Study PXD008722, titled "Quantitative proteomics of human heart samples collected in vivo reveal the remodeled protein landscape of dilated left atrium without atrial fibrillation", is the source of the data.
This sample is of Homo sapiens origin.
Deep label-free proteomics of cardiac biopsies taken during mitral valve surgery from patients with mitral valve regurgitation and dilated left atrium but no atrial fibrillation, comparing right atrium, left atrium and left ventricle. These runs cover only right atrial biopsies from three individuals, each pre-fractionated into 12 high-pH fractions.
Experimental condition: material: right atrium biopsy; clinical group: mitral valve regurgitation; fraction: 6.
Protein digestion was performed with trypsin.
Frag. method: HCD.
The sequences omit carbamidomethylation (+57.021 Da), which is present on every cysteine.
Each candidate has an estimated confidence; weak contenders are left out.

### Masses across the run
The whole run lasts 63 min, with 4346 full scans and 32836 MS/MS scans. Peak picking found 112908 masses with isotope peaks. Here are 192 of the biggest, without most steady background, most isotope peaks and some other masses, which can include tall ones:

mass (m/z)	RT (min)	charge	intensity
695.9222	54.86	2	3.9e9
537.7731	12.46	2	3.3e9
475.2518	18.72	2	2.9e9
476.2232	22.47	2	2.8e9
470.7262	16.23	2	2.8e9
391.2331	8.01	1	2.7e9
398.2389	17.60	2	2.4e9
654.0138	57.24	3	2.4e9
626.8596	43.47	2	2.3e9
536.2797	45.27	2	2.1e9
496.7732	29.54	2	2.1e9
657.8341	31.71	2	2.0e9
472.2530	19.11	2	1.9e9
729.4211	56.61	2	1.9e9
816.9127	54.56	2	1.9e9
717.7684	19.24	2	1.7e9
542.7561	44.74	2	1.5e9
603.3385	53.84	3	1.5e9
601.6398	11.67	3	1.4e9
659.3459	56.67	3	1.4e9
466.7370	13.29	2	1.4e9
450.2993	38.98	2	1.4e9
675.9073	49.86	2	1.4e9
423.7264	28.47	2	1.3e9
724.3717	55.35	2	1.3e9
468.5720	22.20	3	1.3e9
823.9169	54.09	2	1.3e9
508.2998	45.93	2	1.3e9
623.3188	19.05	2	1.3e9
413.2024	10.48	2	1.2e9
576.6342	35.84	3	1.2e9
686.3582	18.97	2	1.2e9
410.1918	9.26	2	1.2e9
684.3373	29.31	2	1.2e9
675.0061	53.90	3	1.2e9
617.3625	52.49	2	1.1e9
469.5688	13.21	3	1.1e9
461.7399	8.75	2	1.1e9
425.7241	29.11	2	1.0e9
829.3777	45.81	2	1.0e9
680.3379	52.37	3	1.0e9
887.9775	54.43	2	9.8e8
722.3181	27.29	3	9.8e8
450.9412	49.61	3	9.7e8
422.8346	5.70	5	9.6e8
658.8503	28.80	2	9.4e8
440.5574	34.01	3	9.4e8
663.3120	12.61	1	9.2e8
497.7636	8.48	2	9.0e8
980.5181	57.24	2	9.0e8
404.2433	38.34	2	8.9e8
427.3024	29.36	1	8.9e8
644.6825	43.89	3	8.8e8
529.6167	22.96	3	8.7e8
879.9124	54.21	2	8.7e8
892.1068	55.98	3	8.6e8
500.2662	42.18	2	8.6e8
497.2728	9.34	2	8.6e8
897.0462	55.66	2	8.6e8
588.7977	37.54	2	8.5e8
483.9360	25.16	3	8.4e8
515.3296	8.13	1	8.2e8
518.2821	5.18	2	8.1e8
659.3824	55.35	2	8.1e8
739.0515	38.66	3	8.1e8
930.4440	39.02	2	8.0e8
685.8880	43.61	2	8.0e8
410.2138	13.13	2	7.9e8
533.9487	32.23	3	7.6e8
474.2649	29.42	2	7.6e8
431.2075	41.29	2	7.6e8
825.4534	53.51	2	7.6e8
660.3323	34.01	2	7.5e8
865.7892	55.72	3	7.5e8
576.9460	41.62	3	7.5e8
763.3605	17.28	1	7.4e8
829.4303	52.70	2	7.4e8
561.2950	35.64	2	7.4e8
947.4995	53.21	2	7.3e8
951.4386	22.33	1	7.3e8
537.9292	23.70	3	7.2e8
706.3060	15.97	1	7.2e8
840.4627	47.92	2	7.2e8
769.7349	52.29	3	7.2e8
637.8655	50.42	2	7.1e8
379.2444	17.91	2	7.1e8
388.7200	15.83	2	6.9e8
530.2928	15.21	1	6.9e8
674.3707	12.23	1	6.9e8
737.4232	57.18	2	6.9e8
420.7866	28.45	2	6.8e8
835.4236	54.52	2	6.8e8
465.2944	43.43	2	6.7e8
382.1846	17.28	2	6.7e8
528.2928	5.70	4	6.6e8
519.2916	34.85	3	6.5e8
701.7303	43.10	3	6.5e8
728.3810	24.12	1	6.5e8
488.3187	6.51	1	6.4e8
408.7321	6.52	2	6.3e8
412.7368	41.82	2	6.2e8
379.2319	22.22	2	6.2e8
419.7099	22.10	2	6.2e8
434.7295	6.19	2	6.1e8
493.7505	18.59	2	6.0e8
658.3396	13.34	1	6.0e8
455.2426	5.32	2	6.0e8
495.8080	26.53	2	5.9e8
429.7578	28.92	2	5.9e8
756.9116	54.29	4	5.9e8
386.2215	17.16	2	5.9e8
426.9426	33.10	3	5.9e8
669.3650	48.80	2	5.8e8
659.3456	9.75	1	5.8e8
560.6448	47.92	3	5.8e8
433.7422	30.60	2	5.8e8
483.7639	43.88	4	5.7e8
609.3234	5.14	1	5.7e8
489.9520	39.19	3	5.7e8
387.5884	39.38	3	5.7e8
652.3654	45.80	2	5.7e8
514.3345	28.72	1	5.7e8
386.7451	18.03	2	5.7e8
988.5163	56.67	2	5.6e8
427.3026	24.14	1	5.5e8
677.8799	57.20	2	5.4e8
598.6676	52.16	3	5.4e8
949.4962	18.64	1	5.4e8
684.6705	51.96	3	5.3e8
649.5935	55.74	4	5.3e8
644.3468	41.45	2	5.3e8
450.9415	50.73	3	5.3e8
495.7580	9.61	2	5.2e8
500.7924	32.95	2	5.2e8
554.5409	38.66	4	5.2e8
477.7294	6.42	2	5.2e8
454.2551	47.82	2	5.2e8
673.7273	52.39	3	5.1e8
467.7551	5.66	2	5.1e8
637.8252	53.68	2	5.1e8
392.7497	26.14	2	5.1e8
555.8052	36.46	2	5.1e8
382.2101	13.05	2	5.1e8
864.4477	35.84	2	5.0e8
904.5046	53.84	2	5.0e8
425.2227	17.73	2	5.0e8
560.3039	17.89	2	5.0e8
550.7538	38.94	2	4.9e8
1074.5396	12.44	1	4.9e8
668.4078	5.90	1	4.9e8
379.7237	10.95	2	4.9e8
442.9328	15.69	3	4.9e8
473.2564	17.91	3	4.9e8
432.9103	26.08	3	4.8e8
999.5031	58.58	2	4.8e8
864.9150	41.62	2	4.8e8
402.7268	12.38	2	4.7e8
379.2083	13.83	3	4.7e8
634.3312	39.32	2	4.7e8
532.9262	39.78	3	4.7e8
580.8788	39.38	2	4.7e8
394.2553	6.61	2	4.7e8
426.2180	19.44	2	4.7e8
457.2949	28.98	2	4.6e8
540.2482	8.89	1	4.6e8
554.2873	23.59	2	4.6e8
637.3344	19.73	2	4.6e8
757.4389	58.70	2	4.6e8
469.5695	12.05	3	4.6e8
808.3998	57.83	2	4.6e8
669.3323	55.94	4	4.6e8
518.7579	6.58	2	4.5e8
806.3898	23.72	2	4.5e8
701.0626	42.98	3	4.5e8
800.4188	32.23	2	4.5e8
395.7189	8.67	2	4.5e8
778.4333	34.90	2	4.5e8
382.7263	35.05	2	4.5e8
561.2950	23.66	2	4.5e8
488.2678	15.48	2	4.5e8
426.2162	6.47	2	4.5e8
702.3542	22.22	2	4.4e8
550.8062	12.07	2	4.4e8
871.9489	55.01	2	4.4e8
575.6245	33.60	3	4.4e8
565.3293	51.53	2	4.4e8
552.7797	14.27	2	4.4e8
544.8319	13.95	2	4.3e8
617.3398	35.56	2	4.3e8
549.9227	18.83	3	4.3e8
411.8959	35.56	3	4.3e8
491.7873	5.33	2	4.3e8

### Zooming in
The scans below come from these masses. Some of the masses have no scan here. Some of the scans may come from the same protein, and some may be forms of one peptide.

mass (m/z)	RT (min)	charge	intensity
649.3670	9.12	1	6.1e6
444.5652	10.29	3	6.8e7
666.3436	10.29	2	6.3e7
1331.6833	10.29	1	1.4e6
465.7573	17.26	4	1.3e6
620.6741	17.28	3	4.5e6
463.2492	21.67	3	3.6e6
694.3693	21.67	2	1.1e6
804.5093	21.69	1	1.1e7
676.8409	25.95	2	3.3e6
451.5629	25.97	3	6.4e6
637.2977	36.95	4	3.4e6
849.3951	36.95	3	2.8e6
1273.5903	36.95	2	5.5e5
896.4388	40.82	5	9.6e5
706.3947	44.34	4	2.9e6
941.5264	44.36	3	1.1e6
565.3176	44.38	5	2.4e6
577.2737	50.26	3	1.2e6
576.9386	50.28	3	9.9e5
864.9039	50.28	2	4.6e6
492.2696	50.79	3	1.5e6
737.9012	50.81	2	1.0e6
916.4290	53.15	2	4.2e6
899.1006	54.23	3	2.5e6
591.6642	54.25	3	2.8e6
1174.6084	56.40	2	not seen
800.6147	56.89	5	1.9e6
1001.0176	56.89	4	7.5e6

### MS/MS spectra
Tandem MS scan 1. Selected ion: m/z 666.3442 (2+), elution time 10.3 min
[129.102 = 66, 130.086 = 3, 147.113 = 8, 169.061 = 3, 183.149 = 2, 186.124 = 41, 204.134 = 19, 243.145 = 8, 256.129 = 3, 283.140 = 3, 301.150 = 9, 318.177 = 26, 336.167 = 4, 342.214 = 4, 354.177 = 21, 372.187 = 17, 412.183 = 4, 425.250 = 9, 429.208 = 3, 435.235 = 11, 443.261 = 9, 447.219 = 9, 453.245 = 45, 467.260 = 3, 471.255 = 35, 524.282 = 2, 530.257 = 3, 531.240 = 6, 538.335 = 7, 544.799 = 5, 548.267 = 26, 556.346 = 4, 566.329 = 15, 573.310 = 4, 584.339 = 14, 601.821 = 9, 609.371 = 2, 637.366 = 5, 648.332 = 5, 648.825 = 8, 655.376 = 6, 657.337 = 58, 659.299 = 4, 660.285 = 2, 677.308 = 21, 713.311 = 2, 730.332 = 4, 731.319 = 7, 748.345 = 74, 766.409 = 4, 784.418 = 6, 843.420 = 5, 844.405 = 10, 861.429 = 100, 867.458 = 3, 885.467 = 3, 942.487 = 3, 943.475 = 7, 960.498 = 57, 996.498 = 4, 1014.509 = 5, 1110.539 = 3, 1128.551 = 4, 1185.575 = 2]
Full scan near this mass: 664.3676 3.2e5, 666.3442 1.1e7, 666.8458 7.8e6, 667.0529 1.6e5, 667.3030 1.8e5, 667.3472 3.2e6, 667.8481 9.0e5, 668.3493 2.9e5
Match: EGGKVIAETENGK
Probability: 99%
Other contenders: none found
Protein: Myosin-6 (MYH6, P13533)
Peaks accounted for: y1-H2O at 129.102 | y1-NH3 at 130.086 | y1 at 147.113 | b2-H2O at 169.061 | y2-H2O at 186.124 | y2 at 204.134 | int GGK at 243.145 | y3-NH3 at 301.150 | y3 at 318.177 | int GGKV at 342.214 | b4-H2O at 354.177 | b4 at 372.187 | y4-H2O at 429.208 | a5 at 443.261 | y4 at 447.219 | b5-H2O at 453.245 | b5 at 471.255 | y5-H2O at 530.257 | y5-NH3 at 531.240 | y10²⁺ at 544.799 | y5 at 548.267 | a6 at 556.346 | b6-H2O at 566.329 | y11²⁺ at 573.310 | b6 at 584.339 | y12²⁺ at 601.821 | b7-H2O at 637.366 | b7 at 655.376 | parent-H2O²⁺ at 657.337 | y6-H2O at 659.299 | y6-NH3 at 660.285 | y6 at 677.308 | y7-H2O at 730.332 | y7-NH3 at 731.319 | y7 at 748.345 | b8-H2O at 766.409 | b8 at 784.418 | y8-H2O at 843.420 | y8-NH3 at 844.405 | y8 at 861.429 | b9-H2O at 867.458 | b9 at 885.467 | y9-H2O at 942.487 | y9-NH3 at 943.475 | y9 at 960.498 | b10-H2O at 996.498 | b10 at 1014.509 | b11-H2O at 1110.539 | b11 at 1128.551 | b12 at 1185.575

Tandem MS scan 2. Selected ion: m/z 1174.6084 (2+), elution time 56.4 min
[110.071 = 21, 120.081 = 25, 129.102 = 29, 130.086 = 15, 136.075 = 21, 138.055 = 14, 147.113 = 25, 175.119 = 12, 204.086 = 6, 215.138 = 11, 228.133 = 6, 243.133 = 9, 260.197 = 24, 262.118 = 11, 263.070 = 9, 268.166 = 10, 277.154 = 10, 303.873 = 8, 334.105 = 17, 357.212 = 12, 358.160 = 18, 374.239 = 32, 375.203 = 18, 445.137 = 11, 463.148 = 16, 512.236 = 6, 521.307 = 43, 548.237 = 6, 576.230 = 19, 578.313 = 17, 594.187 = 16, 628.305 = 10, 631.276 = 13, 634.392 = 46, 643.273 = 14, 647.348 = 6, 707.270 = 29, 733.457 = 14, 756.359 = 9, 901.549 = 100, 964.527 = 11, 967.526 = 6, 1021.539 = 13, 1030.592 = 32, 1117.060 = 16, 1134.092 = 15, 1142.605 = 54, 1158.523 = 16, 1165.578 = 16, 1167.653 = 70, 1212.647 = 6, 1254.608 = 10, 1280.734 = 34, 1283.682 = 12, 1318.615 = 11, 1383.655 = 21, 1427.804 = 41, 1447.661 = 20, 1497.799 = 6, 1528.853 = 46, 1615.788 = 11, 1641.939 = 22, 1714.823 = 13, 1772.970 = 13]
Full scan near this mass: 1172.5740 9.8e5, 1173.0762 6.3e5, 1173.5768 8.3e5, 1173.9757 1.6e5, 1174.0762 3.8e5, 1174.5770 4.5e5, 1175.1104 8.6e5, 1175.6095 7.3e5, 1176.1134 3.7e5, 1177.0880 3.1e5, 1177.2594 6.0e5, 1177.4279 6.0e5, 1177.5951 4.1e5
Match: IEDM(+15.99)AMLTFLHEPAVLFNLK
Probability: 99%
Other contenders: none found
Protein: Myosin-6 (MYH6, P13533)
Peaks accounted for: imm. H at 110.071 | imm. F at 120.081 | y1-H2O at 129.102 | y1-NH3 at 130.086 | y1 at 147.113 | a2 at 215.138 | int NL at 228.133 | b2 at 243.133 | y2 at 260.197 | int FN at 262.118 | int DM(+15.99) at 263.070 | int PAV at 268.166 | int DM(+15.99)A at 334.105 | y3-NH3 at 357.212 | b3 at 358.160 | y3 at 374.239 | int LFN at 375.203 | int EDM(+15.99)A at 463.148 | b5-CH4SO at 512.236 | y4 at 521.307 | a5 at 548.237 | b5 at 576.230 | y5 at 634.392 | b6-CH4SO at 643.273 | b6 at 707.270 | y6 at 733.457 | b7-CH4SO at 756.359 | y8 at 901.549 | y9 at 1030.592 | parent-CH4SO²⁺ at 1142.605 | y10 at 1167.653 | y11 at 1280.734 | b11 at 1318.615 | b12-CH4SO at 1383.655 | y12 at 1427.804 | b12 at 1447.661 | y13 at 1528.853 | y14 at 1641.939 | b15 at 1714.823 | y15 at 1772.970

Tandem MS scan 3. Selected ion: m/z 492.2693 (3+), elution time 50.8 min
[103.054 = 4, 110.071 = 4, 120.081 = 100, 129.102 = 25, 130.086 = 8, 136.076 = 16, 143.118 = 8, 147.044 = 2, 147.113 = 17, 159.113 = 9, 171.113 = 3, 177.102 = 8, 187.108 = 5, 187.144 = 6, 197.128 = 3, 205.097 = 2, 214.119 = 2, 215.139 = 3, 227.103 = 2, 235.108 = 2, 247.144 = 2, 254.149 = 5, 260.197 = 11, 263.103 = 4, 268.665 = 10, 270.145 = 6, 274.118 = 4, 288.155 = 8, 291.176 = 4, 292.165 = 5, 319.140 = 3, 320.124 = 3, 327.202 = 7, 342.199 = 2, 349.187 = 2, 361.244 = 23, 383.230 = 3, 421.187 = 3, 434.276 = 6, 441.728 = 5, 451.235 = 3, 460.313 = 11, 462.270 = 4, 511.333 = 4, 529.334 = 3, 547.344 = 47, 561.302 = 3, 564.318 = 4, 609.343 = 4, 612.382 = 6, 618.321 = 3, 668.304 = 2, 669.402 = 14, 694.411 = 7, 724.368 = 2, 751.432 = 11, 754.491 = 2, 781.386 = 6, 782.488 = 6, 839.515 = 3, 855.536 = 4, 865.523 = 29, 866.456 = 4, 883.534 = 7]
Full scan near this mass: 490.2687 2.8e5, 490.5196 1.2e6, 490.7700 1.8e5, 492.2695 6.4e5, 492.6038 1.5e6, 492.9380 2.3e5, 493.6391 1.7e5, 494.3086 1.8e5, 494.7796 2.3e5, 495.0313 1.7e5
Match: YKGIFN(+0.98)GFSVTLK
Probability: 99%
Other contenders: none found
Protein: Solute carrier family 25 member 3 (SLC25A3, Q00325)
Peaks accounted for: imm. F at 120.081 | y1-H2O at 129.102 | y1-NH3 at 130.086 | imm. Y at 136.076 | int GI-CO at 143.118 | y1 at 147.113 | int SV-CO at 159.113 | int GI at 171.113 | int GF-CO at 177.102 | int SV at 187.108 | int TL-CO at 187.144 | int TL-H2O at 197.128 | int GF at 205.097 | int TL at 215.139 | int FS at 235.108 | y2 at 260.197 | int FN(+0.98) at 263.103 | int SVT-H2O at 270.145 | int SVT at 288.155 | b2 at 292.165 | int FN(+0.98)G at 320.124 | b3 at 349.187 | y3 at 361.244 | a4 at 434.276 | y4 at 460.313 | b4 at 462.270 | y5-H2O at 529.334 | y5 at 547.344 | b5 at 609.343 | y6 at 694.411 | b6 at 724.368 | y7 at 751.432 | b7 at 781.386 | y8 at 866.456

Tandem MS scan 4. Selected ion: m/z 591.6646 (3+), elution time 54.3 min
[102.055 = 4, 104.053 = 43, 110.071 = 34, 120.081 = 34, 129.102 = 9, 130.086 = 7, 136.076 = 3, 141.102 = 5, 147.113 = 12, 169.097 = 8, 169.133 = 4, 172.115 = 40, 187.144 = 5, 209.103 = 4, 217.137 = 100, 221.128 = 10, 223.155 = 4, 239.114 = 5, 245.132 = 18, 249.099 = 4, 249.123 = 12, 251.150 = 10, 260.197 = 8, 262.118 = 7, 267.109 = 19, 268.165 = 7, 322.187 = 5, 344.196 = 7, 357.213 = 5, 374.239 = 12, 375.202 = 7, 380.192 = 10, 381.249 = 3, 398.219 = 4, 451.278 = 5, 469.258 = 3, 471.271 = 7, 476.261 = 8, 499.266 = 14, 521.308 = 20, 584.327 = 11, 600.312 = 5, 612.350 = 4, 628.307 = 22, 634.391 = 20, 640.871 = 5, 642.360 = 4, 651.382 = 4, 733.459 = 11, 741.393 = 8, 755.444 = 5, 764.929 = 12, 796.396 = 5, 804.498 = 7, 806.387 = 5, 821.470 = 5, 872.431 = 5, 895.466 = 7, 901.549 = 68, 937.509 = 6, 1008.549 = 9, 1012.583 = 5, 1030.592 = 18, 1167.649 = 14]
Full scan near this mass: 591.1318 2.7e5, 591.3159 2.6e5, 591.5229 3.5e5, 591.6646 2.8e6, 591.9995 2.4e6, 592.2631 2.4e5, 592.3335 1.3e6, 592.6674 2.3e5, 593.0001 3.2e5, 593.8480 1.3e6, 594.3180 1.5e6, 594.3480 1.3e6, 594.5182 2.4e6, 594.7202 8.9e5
Compared with scan 2, the neutral mass is about 575.23 Da lighter. Shared peaks include scan 2's y2, y3, y4, y5, y6, y8, y9 and y10. Moved by the same mass: that scan's b12 to 872.431 (b7 here).
Match: MLTFLHEPAVLFNLK
Probability: 99%
Other contenders: none found
Protein: Myosin-6 (MYH6, P13533)
Peaks accounted for: imm. E at 102.055 | imm. M at 104.053 | imm. H at 110.071 | imm. F at 120.081 | y1-H2O at 129.102 | y1-NH3 at 130.086 | int PA-CO at 141.102 | y1 at 147.113 | int PA at 169.097 | a2 at 217.137 | int TF-CO at 221.128 | int LH-CO at 223.155 | int HE-CO at 239.114 | b2 at 245.132 | int HE-H2O at 249.099 | int TF at 249.123 | int LH at 251.150 | y2 at 260.197 | int FN at 262.118 | int HE at 267.109 | int PAV at 268.165 | y3-NH3 at 357.213 | y3 at 374.239 | int LFN at 375.202 | int LHE at 380.192 | int PAVL at 381.249 | int FLH at 398.219 | y8²⁺ at 451.278 | int TFLH at 499.266 | y4 at 521.308 | y10²⁺ at 584.327 | y5 at 634.391 | y11²⁺ at 640.871 | int PAVLFN at 642.360 | y6 at 733.459 | y13²⁺ at 764.929 | y7 at 804.498 | y14²⁺ at 821.470 | b7 at 872.431 | y8 at 901.549 | y9-H2O at 1012.583 | y9 at 1030.592 | y10 at 1167.649

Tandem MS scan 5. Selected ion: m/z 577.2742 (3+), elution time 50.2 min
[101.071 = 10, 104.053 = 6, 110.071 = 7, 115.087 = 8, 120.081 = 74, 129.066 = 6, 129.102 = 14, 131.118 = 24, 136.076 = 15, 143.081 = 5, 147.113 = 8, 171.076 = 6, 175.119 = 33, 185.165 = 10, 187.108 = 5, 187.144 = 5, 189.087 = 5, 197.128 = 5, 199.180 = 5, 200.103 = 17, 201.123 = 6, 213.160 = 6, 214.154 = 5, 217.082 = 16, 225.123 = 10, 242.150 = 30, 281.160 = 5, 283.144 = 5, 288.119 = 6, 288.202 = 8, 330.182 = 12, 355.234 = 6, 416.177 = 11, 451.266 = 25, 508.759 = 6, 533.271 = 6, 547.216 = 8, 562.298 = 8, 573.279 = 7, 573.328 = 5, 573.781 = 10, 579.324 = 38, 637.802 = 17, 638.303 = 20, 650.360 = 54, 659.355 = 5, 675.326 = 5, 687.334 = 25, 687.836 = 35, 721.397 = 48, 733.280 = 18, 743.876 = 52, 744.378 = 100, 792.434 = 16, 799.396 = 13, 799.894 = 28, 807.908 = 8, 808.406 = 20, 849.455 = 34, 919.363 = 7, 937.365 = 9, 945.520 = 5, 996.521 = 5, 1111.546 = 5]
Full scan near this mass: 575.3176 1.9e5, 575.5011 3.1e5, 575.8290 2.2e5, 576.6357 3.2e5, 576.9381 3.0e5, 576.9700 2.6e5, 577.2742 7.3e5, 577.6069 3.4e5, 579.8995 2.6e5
Match: TDAQMADFGAAAQYLR via the M+1 peak
Probability: 99%
Other contenders: none found
Protein: Myosin-6 (MYH6, P13533)
Peaks accounted for: imm. Q at 101.071 | imm. M at 104.053 | int AA-CO at 115.087 | imm. F at 120.081 | int GA at 129.066 | imm. Y at 136.076 | int AA at 143.081 | y1 at 175.119 | a2 at 189.087 | int AQ at 200.103 | b2 at 217.082 | b3 at 288.119 | y2 at 288.202 | b4 at 416.177 | y3 at 451.266 | b5 at 547.216 | y4-NH3 at 562.298 | y4 at 579.324 | y5 at 650.360 | y6 at 721.397 | b7 at 733.280 | y7 at 792.434 | y8 at 849.455 | b9-H2O at 919.363 | b9 at 937.365 | y9 at 996.521 | y10 at 1111.546

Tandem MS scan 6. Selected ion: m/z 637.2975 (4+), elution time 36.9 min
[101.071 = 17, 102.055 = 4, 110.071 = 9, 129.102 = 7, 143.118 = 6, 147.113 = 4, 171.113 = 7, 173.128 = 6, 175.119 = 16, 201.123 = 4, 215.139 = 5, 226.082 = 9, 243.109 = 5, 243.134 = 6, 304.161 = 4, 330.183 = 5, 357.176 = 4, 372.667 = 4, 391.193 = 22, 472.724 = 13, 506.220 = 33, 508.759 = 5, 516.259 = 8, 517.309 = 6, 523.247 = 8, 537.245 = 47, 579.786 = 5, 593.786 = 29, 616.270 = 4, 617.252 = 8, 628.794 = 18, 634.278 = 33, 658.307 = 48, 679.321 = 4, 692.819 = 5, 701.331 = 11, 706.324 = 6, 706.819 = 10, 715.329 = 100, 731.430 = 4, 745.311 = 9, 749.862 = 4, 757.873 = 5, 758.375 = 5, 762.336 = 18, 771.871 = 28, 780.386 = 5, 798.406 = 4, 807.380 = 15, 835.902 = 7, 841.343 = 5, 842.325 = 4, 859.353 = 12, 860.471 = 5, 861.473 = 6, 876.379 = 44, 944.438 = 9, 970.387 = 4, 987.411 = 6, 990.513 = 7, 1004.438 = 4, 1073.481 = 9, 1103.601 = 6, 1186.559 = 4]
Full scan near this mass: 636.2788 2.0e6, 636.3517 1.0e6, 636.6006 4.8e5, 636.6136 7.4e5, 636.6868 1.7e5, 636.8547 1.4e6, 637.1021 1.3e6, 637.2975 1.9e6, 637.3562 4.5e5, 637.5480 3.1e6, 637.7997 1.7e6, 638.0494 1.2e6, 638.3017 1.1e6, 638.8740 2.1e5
Match: MRLDYQHEIENLQNQQDSER
Probability: 99%
Other contenders: none found
Protein: CAP-Gly domain-containing linker protein 1 (CLIP1, P30622)
Peaks accounted for: imm. Q at 101.071 | imm. E at 102.055 | imm. H at 110.071 | y1 at 175.119 | int EI-CO at 215.139 | int QN at 243.109 | int EI at 243.134 | y2 at 304.161 | int IEN at 357.176 | y6-H2O²⁺ at 372.667 | y3 at 391.193 | b7²⁺ at 472.724 | y4 at 506.220 | b4 at 516.259 | b8²⁺ at 537.245 | b9²⁺ at 593.786 | y5-H2O at 616.270 | y5-NH3 at 617.252 | y5 at 634.278 | b10²⁺ at 658.307 | b5 at 679.321 | b11-H2O²⁺ at 706.324 | b11-NH3²⁺ at 706.819 | b11²⁺ at 715.329 | y6-NH3 at 745.311 | y6 at 762.336 | b12²⁺ at 771.871 | b6 at 807.380 | b13²⁺ at 835.902 | y7-NH3 at 859.353 | y7 at 876.379 | b7 at 944.438 | y8-NH3 at 987.411 | y8 at 1004.438 | b8 at 1073.481 | b9 at 1186.559

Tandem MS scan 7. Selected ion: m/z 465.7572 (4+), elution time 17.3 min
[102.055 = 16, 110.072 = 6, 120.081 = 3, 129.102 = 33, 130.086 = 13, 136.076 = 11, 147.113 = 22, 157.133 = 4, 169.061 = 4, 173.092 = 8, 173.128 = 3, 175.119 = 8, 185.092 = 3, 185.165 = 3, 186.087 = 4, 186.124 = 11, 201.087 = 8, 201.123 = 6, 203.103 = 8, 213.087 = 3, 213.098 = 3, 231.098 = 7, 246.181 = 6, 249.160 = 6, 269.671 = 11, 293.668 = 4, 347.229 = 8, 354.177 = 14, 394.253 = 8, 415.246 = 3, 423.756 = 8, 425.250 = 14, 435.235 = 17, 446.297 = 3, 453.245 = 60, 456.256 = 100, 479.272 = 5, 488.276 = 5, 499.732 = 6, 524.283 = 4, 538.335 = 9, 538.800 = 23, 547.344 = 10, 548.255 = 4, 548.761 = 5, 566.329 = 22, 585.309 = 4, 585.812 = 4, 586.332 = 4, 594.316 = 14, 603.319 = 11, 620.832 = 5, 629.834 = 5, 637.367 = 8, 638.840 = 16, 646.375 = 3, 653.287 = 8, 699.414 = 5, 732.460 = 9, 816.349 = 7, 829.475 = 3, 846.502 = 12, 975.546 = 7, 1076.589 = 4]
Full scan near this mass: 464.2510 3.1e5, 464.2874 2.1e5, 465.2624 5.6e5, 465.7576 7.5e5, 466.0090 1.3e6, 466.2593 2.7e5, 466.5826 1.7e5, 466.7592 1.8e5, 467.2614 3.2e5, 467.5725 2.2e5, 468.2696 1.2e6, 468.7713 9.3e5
Compared with scan 1, the neutral mass is about 528.33 Da heavier. The peaks in common include that scan's y1. Shifted by that mass: that scan's y2 to 732.460 (y7 here), y3 to 846.502 (y8 here), y4 to 975.546 (y9 here), y5 to 1076.589 (y10 here).
Match: EGGKVIAETENGKTVTVK
Probability: 99%
Other contenders: none found
Protein: Myosin-6 (MYH6, P13533)
Peaks accounted for: a1 at 102.055 | y1-H2O at 129.102 | y1-NH3 at 130.086 | y1 at 147.113 | b2-H2O at 169.061 | int AE-CO at 173.092 | int TV-CO at 173.128 | int GK at 186.124 | int AE at 201.087 | int TV at 201.123 | int ET-CO at 203.103 | int ET-H2O at 213.087 | int ET at 231.098 | y2 at 246.181 | y3 at 347.229 | b4-H2O at 354.177 | y8-NH3²⁺ at 415.246 | y8²⁺ at 423.756 | y4 at 446.297 | b5-H2O at 453.245 | y9-H2O²⁺ at 479.272 | y9²⁺ at 488.276 | y10²⁺ at 538.800 | y5 at 547.344 | b6-H2O at 566.329 | y11-H2O²⁺ at 594.316 | y11²⁺ at 603.319 | y12-H2O²⁺ at 629.834 | b7-H2O at 637.367 | y12²⁺ at 638.840 | y7 at 732.460 | y8-NH3 at 829.475 | y8 at 846.502 | y9 at 975.546 | y10 at 1076.589

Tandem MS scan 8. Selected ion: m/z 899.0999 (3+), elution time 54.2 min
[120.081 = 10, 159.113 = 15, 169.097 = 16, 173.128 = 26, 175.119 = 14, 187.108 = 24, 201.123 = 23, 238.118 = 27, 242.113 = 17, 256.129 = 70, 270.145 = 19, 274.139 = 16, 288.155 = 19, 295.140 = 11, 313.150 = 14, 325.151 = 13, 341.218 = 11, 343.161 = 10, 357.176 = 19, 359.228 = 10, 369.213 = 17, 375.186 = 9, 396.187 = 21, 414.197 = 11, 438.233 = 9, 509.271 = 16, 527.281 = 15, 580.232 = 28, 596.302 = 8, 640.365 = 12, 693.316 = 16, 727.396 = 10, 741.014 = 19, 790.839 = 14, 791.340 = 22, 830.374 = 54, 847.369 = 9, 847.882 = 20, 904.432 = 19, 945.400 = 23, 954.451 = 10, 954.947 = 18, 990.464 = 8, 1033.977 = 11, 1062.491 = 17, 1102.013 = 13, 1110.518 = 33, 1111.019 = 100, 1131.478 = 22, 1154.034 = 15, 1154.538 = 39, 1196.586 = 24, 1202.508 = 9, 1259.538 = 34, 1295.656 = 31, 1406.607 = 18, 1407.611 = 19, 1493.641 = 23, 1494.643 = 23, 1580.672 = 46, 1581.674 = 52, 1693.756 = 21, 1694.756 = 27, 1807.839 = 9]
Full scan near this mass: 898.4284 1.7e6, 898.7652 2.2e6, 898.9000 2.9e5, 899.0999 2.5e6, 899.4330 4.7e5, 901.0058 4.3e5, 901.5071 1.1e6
Match: no peptide assigned

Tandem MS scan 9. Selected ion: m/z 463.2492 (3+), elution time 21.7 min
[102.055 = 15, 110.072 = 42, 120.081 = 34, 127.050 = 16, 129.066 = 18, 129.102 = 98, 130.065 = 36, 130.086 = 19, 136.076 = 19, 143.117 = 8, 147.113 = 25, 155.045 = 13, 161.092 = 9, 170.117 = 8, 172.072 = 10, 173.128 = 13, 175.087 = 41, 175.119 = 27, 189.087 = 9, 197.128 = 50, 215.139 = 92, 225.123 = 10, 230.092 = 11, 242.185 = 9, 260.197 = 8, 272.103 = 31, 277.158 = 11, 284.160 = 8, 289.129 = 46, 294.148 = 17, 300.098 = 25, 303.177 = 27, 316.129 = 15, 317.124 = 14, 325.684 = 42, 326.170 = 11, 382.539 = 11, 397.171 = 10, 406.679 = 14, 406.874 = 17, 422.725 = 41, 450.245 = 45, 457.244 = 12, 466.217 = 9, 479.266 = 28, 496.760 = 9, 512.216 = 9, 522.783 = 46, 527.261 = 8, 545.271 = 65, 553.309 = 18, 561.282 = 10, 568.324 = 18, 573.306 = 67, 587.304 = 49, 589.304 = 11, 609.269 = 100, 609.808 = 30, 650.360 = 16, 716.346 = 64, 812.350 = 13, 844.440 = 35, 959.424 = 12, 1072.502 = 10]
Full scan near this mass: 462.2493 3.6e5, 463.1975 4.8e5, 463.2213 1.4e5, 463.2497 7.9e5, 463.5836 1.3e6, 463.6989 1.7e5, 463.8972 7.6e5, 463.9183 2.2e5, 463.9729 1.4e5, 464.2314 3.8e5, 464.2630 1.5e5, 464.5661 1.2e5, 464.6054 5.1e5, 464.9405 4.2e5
Match: EITSLKEHFGAR
Probability: 99%
Other contenders: none found
Protein: CAP-Gly domain-containing linker protein 1 (CLIP1, P30622)
Peaks accounted for: a1 at 102.055 | imm. H at 110.072 | imm. F at 120.081 | y1 at 175.119 | a2 at 215.139 | b2-H2O at 225.123 | y3 at 303.177 | b3-H2O at 326.170 | y10³⁺ at 382.539 | y7²⁺ at 422.725 | y4 at 450.245 | parent-H2O³⁺ at 457.244 | y8²⁺ at 479.266 | y9²⁺ at 522.783 | y10²⁺ at 573.306 | y5 at 587.304 | y6 at 716.346 | y7 at 844.440

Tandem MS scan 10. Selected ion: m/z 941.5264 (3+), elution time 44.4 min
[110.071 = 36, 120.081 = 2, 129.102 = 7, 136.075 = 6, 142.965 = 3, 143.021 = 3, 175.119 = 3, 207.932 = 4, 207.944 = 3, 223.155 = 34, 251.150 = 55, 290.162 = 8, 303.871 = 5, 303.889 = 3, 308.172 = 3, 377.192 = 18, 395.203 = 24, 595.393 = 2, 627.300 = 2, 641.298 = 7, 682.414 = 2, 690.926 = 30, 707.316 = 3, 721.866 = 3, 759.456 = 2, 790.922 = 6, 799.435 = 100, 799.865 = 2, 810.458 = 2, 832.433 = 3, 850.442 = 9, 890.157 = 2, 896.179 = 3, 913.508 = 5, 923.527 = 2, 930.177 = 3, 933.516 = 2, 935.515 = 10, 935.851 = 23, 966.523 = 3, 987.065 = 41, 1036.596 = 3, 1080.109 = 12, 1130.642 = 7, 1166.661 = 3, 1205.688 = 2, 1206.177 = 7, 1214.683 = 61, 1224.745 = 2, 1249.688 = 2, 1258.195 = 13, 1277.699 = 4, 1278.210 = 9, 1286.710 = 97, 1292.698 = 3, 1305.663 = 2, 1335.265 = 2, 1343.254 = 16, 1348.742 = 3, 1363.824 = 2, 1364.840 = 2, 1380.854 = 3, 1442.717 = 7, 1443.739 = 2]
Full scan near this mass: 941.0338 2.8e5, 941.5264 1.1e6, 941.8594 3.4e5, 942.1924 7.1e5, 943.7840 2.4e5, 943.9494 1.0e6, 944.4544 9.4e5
Match: HLGSPATSVPGMGLHPPGPPLARPILPR
Probability: 90%
Other contenders: none found
Protein: Endoplasmic reticulum junction formation protein lunapark (LNPK, Q9C0E8)
Peaks accounted for: imm. H at 110.071 | y1 at 175.119 | a2 at 223.155 | b2 at 251.150 | b3-H2O at 290.162 | b3 at 308.172 | b4-H2O at 377.192 | b4 at 395.203 | y5 at 595.393 | y13-NH3²⁺ at 682.414 | y13²⁺ at 690.926 | b15²⁺ at 721.866 | y14²⁺ at 759.456 | b9-H2O at 832.433 | b9 at 850.442 | parent-H2O³⁺ at 935.515 | parent-NH3³⁺ at 935.851 | y19²⁺ at 987.065 | y20²⁺ at 1036.596 | y21²⁺ at 1080.109 | y22²⁺ at 1130.642 | y24-H2O²⁺ at 1205.688 | y24-NH3²⁺ at 1206.177 | y24²⁺ at 1214.683 | y25-NH3²⁺ at 1249.688 | y25²⁺ at 1258.195 | y26-H2O²⁺ at 1277.699 | y26-NH3²⁺ at 1278.210 | y26²⁺ at 1286.710 | b14 at 1305.663 | y27²⁺ at 1343.254 | y13-NH3 at 1363.824 | y13 at 1380.854 | b15 at 1442.717

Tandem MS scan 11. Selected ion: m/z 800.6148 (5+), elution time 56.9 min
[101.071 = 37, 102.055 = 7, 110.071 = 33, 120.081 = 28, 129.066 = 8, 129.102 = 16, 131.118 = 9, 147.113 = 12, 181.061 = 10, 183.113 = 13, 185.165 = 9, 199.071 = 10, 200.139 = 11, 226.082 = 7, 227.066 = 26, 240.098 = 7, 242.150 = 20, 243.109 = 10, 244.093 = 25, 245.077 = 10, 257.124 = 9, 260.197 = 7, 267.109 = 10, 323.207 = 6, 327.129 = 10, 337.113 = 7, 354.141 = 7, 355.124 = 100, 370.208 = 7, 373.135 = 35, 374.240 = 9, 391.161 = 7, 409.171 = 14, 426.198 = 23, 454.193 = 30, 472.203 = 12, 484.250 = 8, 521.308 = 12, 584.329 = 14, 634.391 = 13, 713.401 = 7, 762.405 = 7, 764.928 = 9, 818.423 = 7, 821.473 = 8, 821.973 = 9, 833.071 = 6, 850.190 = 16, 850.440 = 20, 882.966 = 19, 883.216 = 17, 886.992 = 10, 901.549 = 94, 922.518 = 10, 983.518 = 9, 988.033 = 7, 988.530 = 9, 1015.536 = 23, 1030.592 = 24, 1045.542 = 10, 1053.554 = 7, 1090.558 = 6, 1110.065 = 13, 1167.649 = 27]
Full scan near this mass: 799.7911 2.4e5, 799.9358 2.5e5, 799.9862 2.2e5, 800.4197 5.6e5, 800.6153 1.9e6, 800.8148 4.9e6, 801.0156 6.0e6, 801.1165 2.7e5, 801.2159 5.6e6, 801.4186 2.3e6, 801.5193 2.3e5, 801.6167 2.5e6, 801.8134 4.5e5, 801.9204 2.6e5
Relative to scan 4, the neutral mass is about 2226.07 Da heavier. Shared peaks include scan 4's y4, y5, y8, y9, y10, y10²⁺, y13²⁺ and y14²⁺.
Match: EDQVLQQNPPKFDKIEDMAMLTFLHEPAVLFNLK
Probability: 99%
Other contenders: none found
Protein: Myosin-6 (MYH6, P13533)
Peaks accounted for: imm. Q at 101.071 | a1 at 102.055 | imm. H at 110.071 | imm. F at 120.081 | y1-H2O at 129.102 | y1 at 147.113 | b2-H2O at 227.066 | int LQ at 242.150 | int QN at 243.109 | int DQ at 244.093 | b2 at 245.077 | int QQ at 257.124 | y2 at 260.197 | int HE at 267.109 | int PPK at 323.207 | b3-H2O at 355.124 | int LQQ at 370.208 | b3 at 373.135 | y3 at 374.240 | b4-H2O at 454.193 | b4 at 472.203 | int LQQN at 484.250 | y4 at 521.308 | y10²⁺ at 584.329 | y5 at 634.391 | int PPKFDK at 713.401 | y13²⁺ at 764.928 | y14²⁺ at 821.473 | y14²⁺+i at 821.973 | y15²⁺ at 886.992 | y8 at 901.549 | y16²⁺ at 922.518 | y17²⁺ at 988.033 | y17²⁺+i at 988.530 | y26³⁺ at 1015.536 | y9 at 1030.592 | y18²⁺ at 1045.542 | y27³⁺ at 1053.554 | y19²⁺ at 1110.065 | y10 at 1167.649

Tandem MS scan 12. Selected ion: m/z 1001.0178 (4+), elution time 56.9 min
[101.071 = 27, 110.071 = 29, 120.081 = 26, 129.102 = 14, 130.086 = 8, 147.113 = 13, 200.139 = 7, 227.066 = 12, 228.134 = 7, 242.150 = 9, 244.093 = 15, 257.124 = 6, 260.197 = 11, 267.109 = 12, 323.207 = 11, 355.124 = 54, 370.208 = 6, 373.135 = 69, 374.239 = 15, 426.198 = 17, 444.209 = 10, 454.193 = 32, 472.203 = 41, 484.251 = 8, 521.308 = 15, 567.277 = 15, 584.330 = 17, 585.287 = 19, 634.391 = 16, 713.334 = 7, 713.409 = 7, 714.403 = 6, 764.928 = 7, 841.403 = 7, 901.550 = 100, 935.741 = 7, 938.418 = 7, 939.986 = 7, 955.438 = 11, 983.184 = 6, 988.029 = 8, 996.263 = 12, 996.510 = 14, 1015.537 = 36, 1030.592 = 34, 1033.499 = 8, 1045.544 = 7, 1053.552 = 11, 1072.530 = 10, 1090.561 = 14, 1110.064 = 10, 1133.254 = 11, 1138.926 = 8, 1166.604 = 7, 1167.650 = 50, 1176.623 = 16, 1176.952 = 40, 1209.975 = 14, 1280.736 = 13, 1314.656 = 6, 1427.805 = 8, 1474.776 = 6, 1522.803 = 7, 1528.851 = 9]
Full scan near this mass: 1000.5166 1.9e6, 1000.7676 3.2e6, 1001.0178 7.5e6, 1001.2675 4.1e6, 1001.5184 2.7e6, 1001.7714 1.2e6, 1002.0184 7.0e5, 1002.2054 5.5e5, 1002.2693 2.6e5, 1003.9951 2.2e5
Match: EDQVLQQNPPKFDKIEDMAMLTFLHEPAVLFNLK via the M+2 peak
Probability: 99%
Other contenders: none found
Protein: Myosin-6 (MYH6, P13533)
Peaks accounted for: imm. Q at 101.071 | imm. H at 110.071 | imm. F at 120.081 | y1-H2O at 129.102 | y1-NH3 at 130.086 | y1 at 147.113 | int QV-CO at 200.139 | b2-H2O at 227.066 | int QV at 228.134 | int LQ at 242.150 | int DQ at 244.093 | int QQ at 257.124 | y2 at 260.197 | int HE at 267.109 | int PPK at 323.207 | b3-H2O at 355.124 | int LQQ at 370.208 | b3 at 373.135 | y3 at 374.239 | a4 at 444.209 | b4-H2O at 454.193 | b4 at 472.203 | int LQQN at 484.251 | y4 at 521.308 | b5-H2O at 567.277 | y10²⁺ at 584.330 | b5 at 585.287 | y5 at 634.391 | y12²⁺ at 714.403 | y13²⁺ at 764.928 | b7 at 841.403 | y8 at 901.550 | b8-NH3 at 938.418 | y25³⁺ at 983.184 | y17²⁺ at 988.029 | parent-NH3⁴⁺ at 996.263 | parent-NH3⁴⁺+i at 996.510 | y26³⁺ at 1015.537 | y9 at 1030.592 | b26³⁺ at 1033.499 | y18²⁺ at 1045.544 | y27³⁺ at 1053.552 | y19²⁺ at 1110.064 | y29³⁺ at 1138.926 | y20²⁺ at 1166.604 | y10 at 1167.650 | y30³⁺ at 1176.623 | y30³⁺+i at 1176.952 | y11 at 1280.736 | y12 at 1427.805 | y26²⁺ at 1522.803 | y13 at 1528.851

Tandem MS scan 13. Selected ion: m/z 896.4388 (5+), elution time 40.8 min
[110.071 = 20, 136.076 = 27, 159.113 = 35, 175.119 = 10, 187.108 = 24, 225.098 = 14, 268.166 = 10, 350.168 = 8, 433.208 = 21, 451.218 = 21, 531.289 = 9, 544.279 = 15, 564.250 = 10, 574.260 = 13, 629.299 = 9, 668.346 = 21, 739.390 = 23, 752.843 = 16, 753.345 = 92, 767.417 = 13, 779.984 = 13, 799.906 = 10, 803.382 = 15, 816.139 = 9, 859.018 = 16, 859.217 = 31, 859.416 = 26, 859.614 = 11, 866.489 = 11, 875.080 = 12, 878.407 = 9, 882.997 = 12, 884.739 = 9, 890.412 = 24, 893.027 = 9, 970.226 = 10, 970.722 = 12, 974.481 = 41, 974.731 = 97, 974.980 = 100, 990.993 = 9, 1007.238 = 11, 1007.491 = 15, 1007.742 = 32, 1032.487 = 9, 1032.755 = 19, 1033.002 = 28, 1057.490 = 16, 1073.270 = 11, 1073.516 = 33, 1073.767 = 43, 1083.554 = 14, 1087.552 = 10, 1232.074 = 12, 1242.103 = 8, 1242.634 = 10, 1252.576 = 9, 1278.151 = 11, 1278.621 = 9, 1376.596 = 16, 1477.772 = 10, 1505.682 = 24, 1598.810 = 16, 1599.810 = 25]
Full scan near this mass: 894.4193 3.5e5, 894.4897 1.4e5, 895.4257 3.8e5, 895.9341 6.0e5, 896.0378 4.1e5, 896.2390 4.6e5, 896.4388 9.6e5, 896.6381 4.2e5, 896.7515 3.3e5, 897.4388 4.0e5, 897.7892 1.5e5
Match: SVYTMPLANHRDDEHGVASMVSVHVEHPQEASVVVHQVER via the M+2 peak
Probability: 90%
Other contenders: none found
Protein: Latent-transforming growth factor beta-binding protein 4 (LTBP4, Q8N2S1)
Peaks accounted for: imm. H at 110.071 | imm. Y at 136.076 | a2 at 159.113 | y1 at 175.119 | b2 at 187.108 | b3 at 350.168 | b4-H2O at 433.208 | b4 at 451.218 | y4 at 531.289 | b5-H2O at 564.250 | y5 at 668.346 | y13²⁺ at 739.390 | y6 at 767.417 | y7 at 866.489 | y19²⁺ at 1083.554 | y13 at 1477.772

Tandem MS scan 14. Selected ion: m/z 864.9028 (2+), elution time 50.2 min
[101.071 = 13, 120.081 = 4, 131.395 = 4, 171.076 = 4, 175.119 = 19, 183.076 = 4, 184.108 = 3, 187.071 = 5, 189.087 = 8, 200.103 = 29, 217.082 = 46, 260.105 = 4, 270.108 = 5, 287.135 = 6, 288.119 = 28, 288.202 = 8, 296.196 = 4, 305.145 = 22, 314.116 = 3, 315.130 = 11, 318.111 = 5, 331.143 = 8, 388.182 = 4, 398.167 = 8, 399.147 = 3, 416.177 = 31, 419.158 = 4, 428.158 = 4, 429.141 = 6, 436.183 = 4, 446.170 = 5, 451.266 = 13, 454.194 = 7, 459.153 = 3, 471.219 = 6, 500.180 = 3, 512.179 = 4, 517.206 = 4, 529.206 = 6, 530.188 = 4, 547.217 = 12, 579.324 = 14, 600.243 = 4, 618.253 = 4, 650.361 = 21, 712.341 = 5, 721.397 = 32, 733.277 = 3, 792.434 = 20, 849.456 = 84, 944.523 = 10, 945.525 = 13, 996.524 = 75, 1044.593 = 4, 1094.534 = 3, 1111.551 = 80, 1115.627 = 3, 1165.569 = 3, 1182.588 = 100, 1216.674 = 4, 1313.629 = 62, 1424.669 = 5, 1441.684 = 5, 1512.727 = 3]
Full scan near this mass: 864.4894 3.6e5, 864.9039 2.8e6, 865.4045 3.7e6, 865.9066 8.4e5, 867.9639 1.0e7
Match: TDAQMADFGAAAQYLR
Probability: 99%
Other contenders: none found
Protein: Myosin-6 (MYH6, P13533)
Peaks accounted for: imm. Q at 101.071 | imm. F at 120.081 | y1 at 175.119 | int DA at 187.071 | a2 at 189.087 | int AQ at 200.103 | b2 at 217.082 | int QM at 260.105 | b3-H2O at 270.108 | b3 at 288.119 | y2 at 288.202 | int DAQ at 315.130 | int MAD at 318.111 | int AQM at 331.143 | a4 at 388.182 | b4-H2O at 398.167 | b4-NH3 at 399.147 | b4 at 416.177 | int DAQM at 446.170 | y3 at 451.266 | b5-H2O at 529.206 | b5-NH3 at 530.188 | b5 at 547.217 | y4 at 579.324 | b6-H2O at 600.243 | b6 at 618.253 | y5 at 650.361 | y13-H2O²⁺ at 712.341 | y6 at 721.397 | b7 at 733.277 | y7 at 792.434 | y8 at 849.456 | y9 at 996.524 | y10-NH3 at 1094.534 | y10 at 1111.551 | y11-NH3 at 1165.569 | y11 at 1182.588 | y12 at 1313.629 | y13-NH3 at 1424.669 | y13 at 1441.684 | y14 at 1512.727

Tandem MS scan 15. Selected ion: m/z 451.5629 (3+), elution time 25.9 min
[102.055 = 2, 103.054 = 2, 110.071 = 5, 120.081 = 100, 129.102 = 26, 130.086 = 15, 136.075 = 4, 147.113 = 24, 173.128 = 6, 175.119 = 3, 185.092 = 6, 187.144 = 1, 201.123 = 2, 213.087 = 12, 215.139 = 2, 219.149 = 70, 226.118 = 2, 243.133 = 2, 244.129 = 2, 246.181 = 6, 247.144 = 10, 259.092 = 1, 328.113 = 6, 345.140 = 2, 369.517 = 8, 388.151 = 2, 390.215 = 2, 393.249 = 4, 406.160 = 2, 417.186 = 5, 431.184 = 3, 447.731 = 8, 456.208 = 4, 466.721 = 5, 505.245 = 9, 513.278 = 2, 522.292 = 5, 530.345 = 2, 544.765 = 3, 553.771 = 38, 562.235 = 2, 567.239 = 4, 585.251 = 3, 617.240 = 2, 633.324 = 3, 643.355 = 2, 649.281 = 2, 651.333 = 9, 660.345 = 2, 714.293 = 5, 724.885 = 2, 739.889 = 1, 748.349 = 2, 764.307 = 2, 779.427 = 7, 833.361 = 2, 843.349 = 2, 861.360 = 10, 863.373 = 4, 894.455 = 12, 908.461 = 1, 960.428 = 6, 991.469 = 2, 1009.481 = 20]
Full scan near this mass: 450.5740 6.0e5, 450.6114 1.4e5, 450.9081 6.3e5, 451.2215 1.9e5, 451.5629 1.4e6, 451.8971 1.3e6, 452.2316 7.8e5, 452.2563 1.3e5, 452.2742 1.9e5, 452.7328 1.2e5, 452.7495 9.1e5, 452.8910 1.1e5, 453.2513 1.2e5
Match: FVPDDKEEFVK
Probability: 99%
Other contenders: none found
Protein: Myosin-6 (MYH6, P13533)
Peaks accounted for: imm. E at 102.055 | imm. F at 120.081 | y1-H2O at 129.102 | y1-NH3 at 130.086 | y1 at 147.113 | int PD-CO at 185.092 | int PD at 213.087 | a2 at 219.149 | int DK at 244.129 | y2 at 246.181 | b2 at 247.144 | int EE at 259.092 | int PDD at 328.113 | y9³⁺ at 369.517 | int EEF-H2O at 388.151 | y6²⁺ at 390.215 | y3 at 393.249 | int EEF at 406.160 | y7²⁺ at 447.731 | int PDDK at 456.208 | y8²⁺ at 505.245 | y4 at 522.292 | y9-H2O²⁺ at 544.765 | y9²⁺ at 553.771 | int PDDKE at 585.251 | y5-H2O at 633.324 | y5 at 651.333 | int PDDKEE at 714.293 | y6 at 779.427 | y7 at 894.455 | b8 at 960.428 | y8-H2O at 991.469 | y8 at 1009.481

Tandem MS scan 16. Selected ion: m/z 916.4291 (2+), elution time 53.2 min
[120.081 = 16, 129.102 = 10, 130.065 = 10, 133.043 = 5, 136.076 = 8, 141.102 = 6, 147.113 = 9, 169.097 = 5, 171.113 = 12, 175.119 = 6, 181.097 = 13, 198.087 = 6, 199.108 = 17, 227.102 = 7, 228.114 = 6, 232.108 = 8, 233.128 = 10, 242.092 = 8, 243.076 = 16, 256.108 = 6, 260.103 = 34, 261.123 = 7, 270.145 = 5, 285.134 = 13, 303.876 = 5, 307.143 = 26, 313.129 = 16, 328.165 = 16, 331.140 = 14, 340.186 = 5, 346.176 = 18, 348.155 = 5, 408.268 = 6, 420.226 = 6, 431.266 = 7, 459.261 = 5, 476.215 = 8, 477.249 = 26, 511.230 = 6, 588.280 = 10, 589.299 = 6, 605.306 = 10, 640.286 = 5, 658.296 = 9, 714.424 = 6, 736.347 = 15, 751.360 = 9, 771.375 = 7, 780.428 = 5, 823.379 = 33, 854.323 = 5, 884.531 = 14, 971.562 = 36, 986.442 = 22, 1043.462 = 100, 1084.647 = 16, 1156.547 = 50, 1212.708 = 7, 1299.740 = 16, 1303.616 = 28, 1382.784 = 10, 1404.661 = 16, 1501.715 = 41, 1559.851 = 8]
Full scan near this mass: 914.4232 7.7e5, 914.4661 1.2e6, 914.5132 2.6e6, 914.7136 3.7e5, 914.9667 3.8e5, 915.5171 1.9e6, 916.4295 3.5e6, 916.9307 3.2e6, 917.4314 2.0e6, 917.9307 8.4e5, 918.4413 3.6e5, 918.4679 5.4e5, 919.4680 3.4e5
Match: GW(+15.99)APTFLGYSMQGLCK
Probability: 75%
Other contenders: none found
Protein: Solute carrier family 25 member 3 (SLC25A3, Q00325), if the peptide is right
Peaks accounted for: imm. F at 120.081 | y1-H2O at 129.102 | imm. C(cam) at 133.043 | imm. Y at 136.076 | int AP-CO at 141.102 | y1 at 147.113 | int AP at 169.097 | int LG at 171.113 | int PT-H2O at 181.097 | int PT at 199.108 | a2 at 232.108 | b2-H2O at 242.092 | b2 at 260.103 | int APT at 270.145 | y2 at 307.143 | b3-H2O at 313.129 | int PTF-H2O at 328.165 | b3 at 331.140 | int PTF at 346.176 | y3 at 420.226 | int PTFL at 459.261 | y4 at 477.249 | b5-H2O at 511.230 | y5-NH3 at 588.280 | y5 at 605.306 | b6-H2O at 658.296 | y6 at 736.347 | y13²⁺ at 751.360 | b7-H2O at 771.375 | y7 at 823.379 | y8 at 986.442 | y9 at 1043.462 | y10 at 1156.547 | y11 at 1303.616 | y12 at 1404.661 | y13 at 1501.715

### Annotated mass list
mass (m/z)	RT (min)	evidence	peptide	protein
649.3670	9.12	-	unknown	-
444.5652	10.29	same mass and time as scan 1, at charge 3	EGGKVIAETENGK	MYH6
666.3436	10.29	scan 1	EGGKVIAETENGK	MYH6
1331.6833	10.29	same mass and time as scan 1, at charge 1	EGGKVIAETENGK	MYH6
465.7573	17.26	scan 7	EGGKVIAETENGKTVTVK	MYH6
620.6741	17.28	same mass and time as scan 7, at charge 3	EGGKVIAETENGKTVTVK	MYH6
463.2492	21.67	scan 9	EITSLKEHFGAR	CLIP1
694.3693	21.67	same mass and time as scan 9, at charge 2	EITSLKEHFGAR	CLIP1
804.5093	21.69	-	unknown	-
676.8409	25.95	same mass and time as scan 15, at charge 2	FVPDDKEEFVK	MYH6
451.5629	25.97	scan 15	FVPDDKEEFVK	MYH6
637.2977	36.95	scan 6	MRLDYQHEIENLQNQQDSER	CLIP1
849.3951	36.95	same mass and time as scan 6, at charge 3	MRLDYQHEIENLQNQQDSER	CLIP1
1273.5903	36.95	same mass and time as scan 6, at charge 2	MRLDYQHEIENLQNQQDSER	CLIP1
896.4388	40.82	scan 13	SVYTMPLANHRDDEHGVASMVSVHVEHPQEASVVVHQVER via the M+2 peak	LTBP4
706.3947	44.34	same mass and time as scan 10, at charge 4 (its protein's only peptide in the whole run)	HLGSPATSVPGMGLHPPGPPLARPILPR	LNPK (rests on one peptide)
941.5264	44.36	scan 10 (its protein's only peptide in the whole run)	HLGSPATSVPGMGLHPPGPPLARPILPR	LNPK (rests on one peptide)
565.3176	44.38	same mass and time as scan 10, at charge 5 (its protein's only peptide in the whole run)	HLGSPATSVPGMGLHPPGPPLARPILPR	LNPK (rests on one peptide)
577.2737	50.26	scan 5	TDAQMADFGAAAQYLR via the M+1 peak	MYH6
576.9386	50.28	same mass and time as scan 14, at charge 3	TDAQMADFGAAAQYLR	MYH6
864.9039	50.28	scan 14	TDAQMADFGAAAQYLR	MYH6
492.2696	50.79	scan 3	YKGIFN(+0.98)GFSVTLK	SLC25A3
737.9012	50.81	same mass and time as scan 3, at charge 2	YKGIFN(+0.98)GFSVTLK	SLC25A3
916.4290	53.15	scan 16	GW(+15.99)APTFLGYSMQGLCK (uncertain)	SLC25A3, if the peptide is right
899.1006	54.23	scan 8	unknown	-
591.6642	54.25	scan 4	MLTFLHEPAVLFNLK	MYH6
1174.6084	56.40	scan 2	IEDM(+15.99)AMLTFLHEPAVLFNLK	MYH6
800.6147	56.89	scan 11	EDQVLQQNPPKFDKIEDMAMLTFLHEPAVLFNLK	MYH6
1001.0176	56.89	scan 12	EDQVLQQNPPKFDKIEDMAMLTFLHEPAVLFNLK via the M+2 peak	MYH6

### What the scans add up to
- Scans 1, 2, 4, 5, 7, 11, 12, 14 and 15: 7 peptides of Myosin-6 (MYH6, P13533). These scans cover residues 2-17, 38-48 and 55-106 of its 1939 residues.
- Scans 6 and 9: 2 peptides of CAP-Gly domain-containing linker protein 1 (CLIP1, P30622). These scans cover residues 569-580 and 666-685 of its 1438 residues.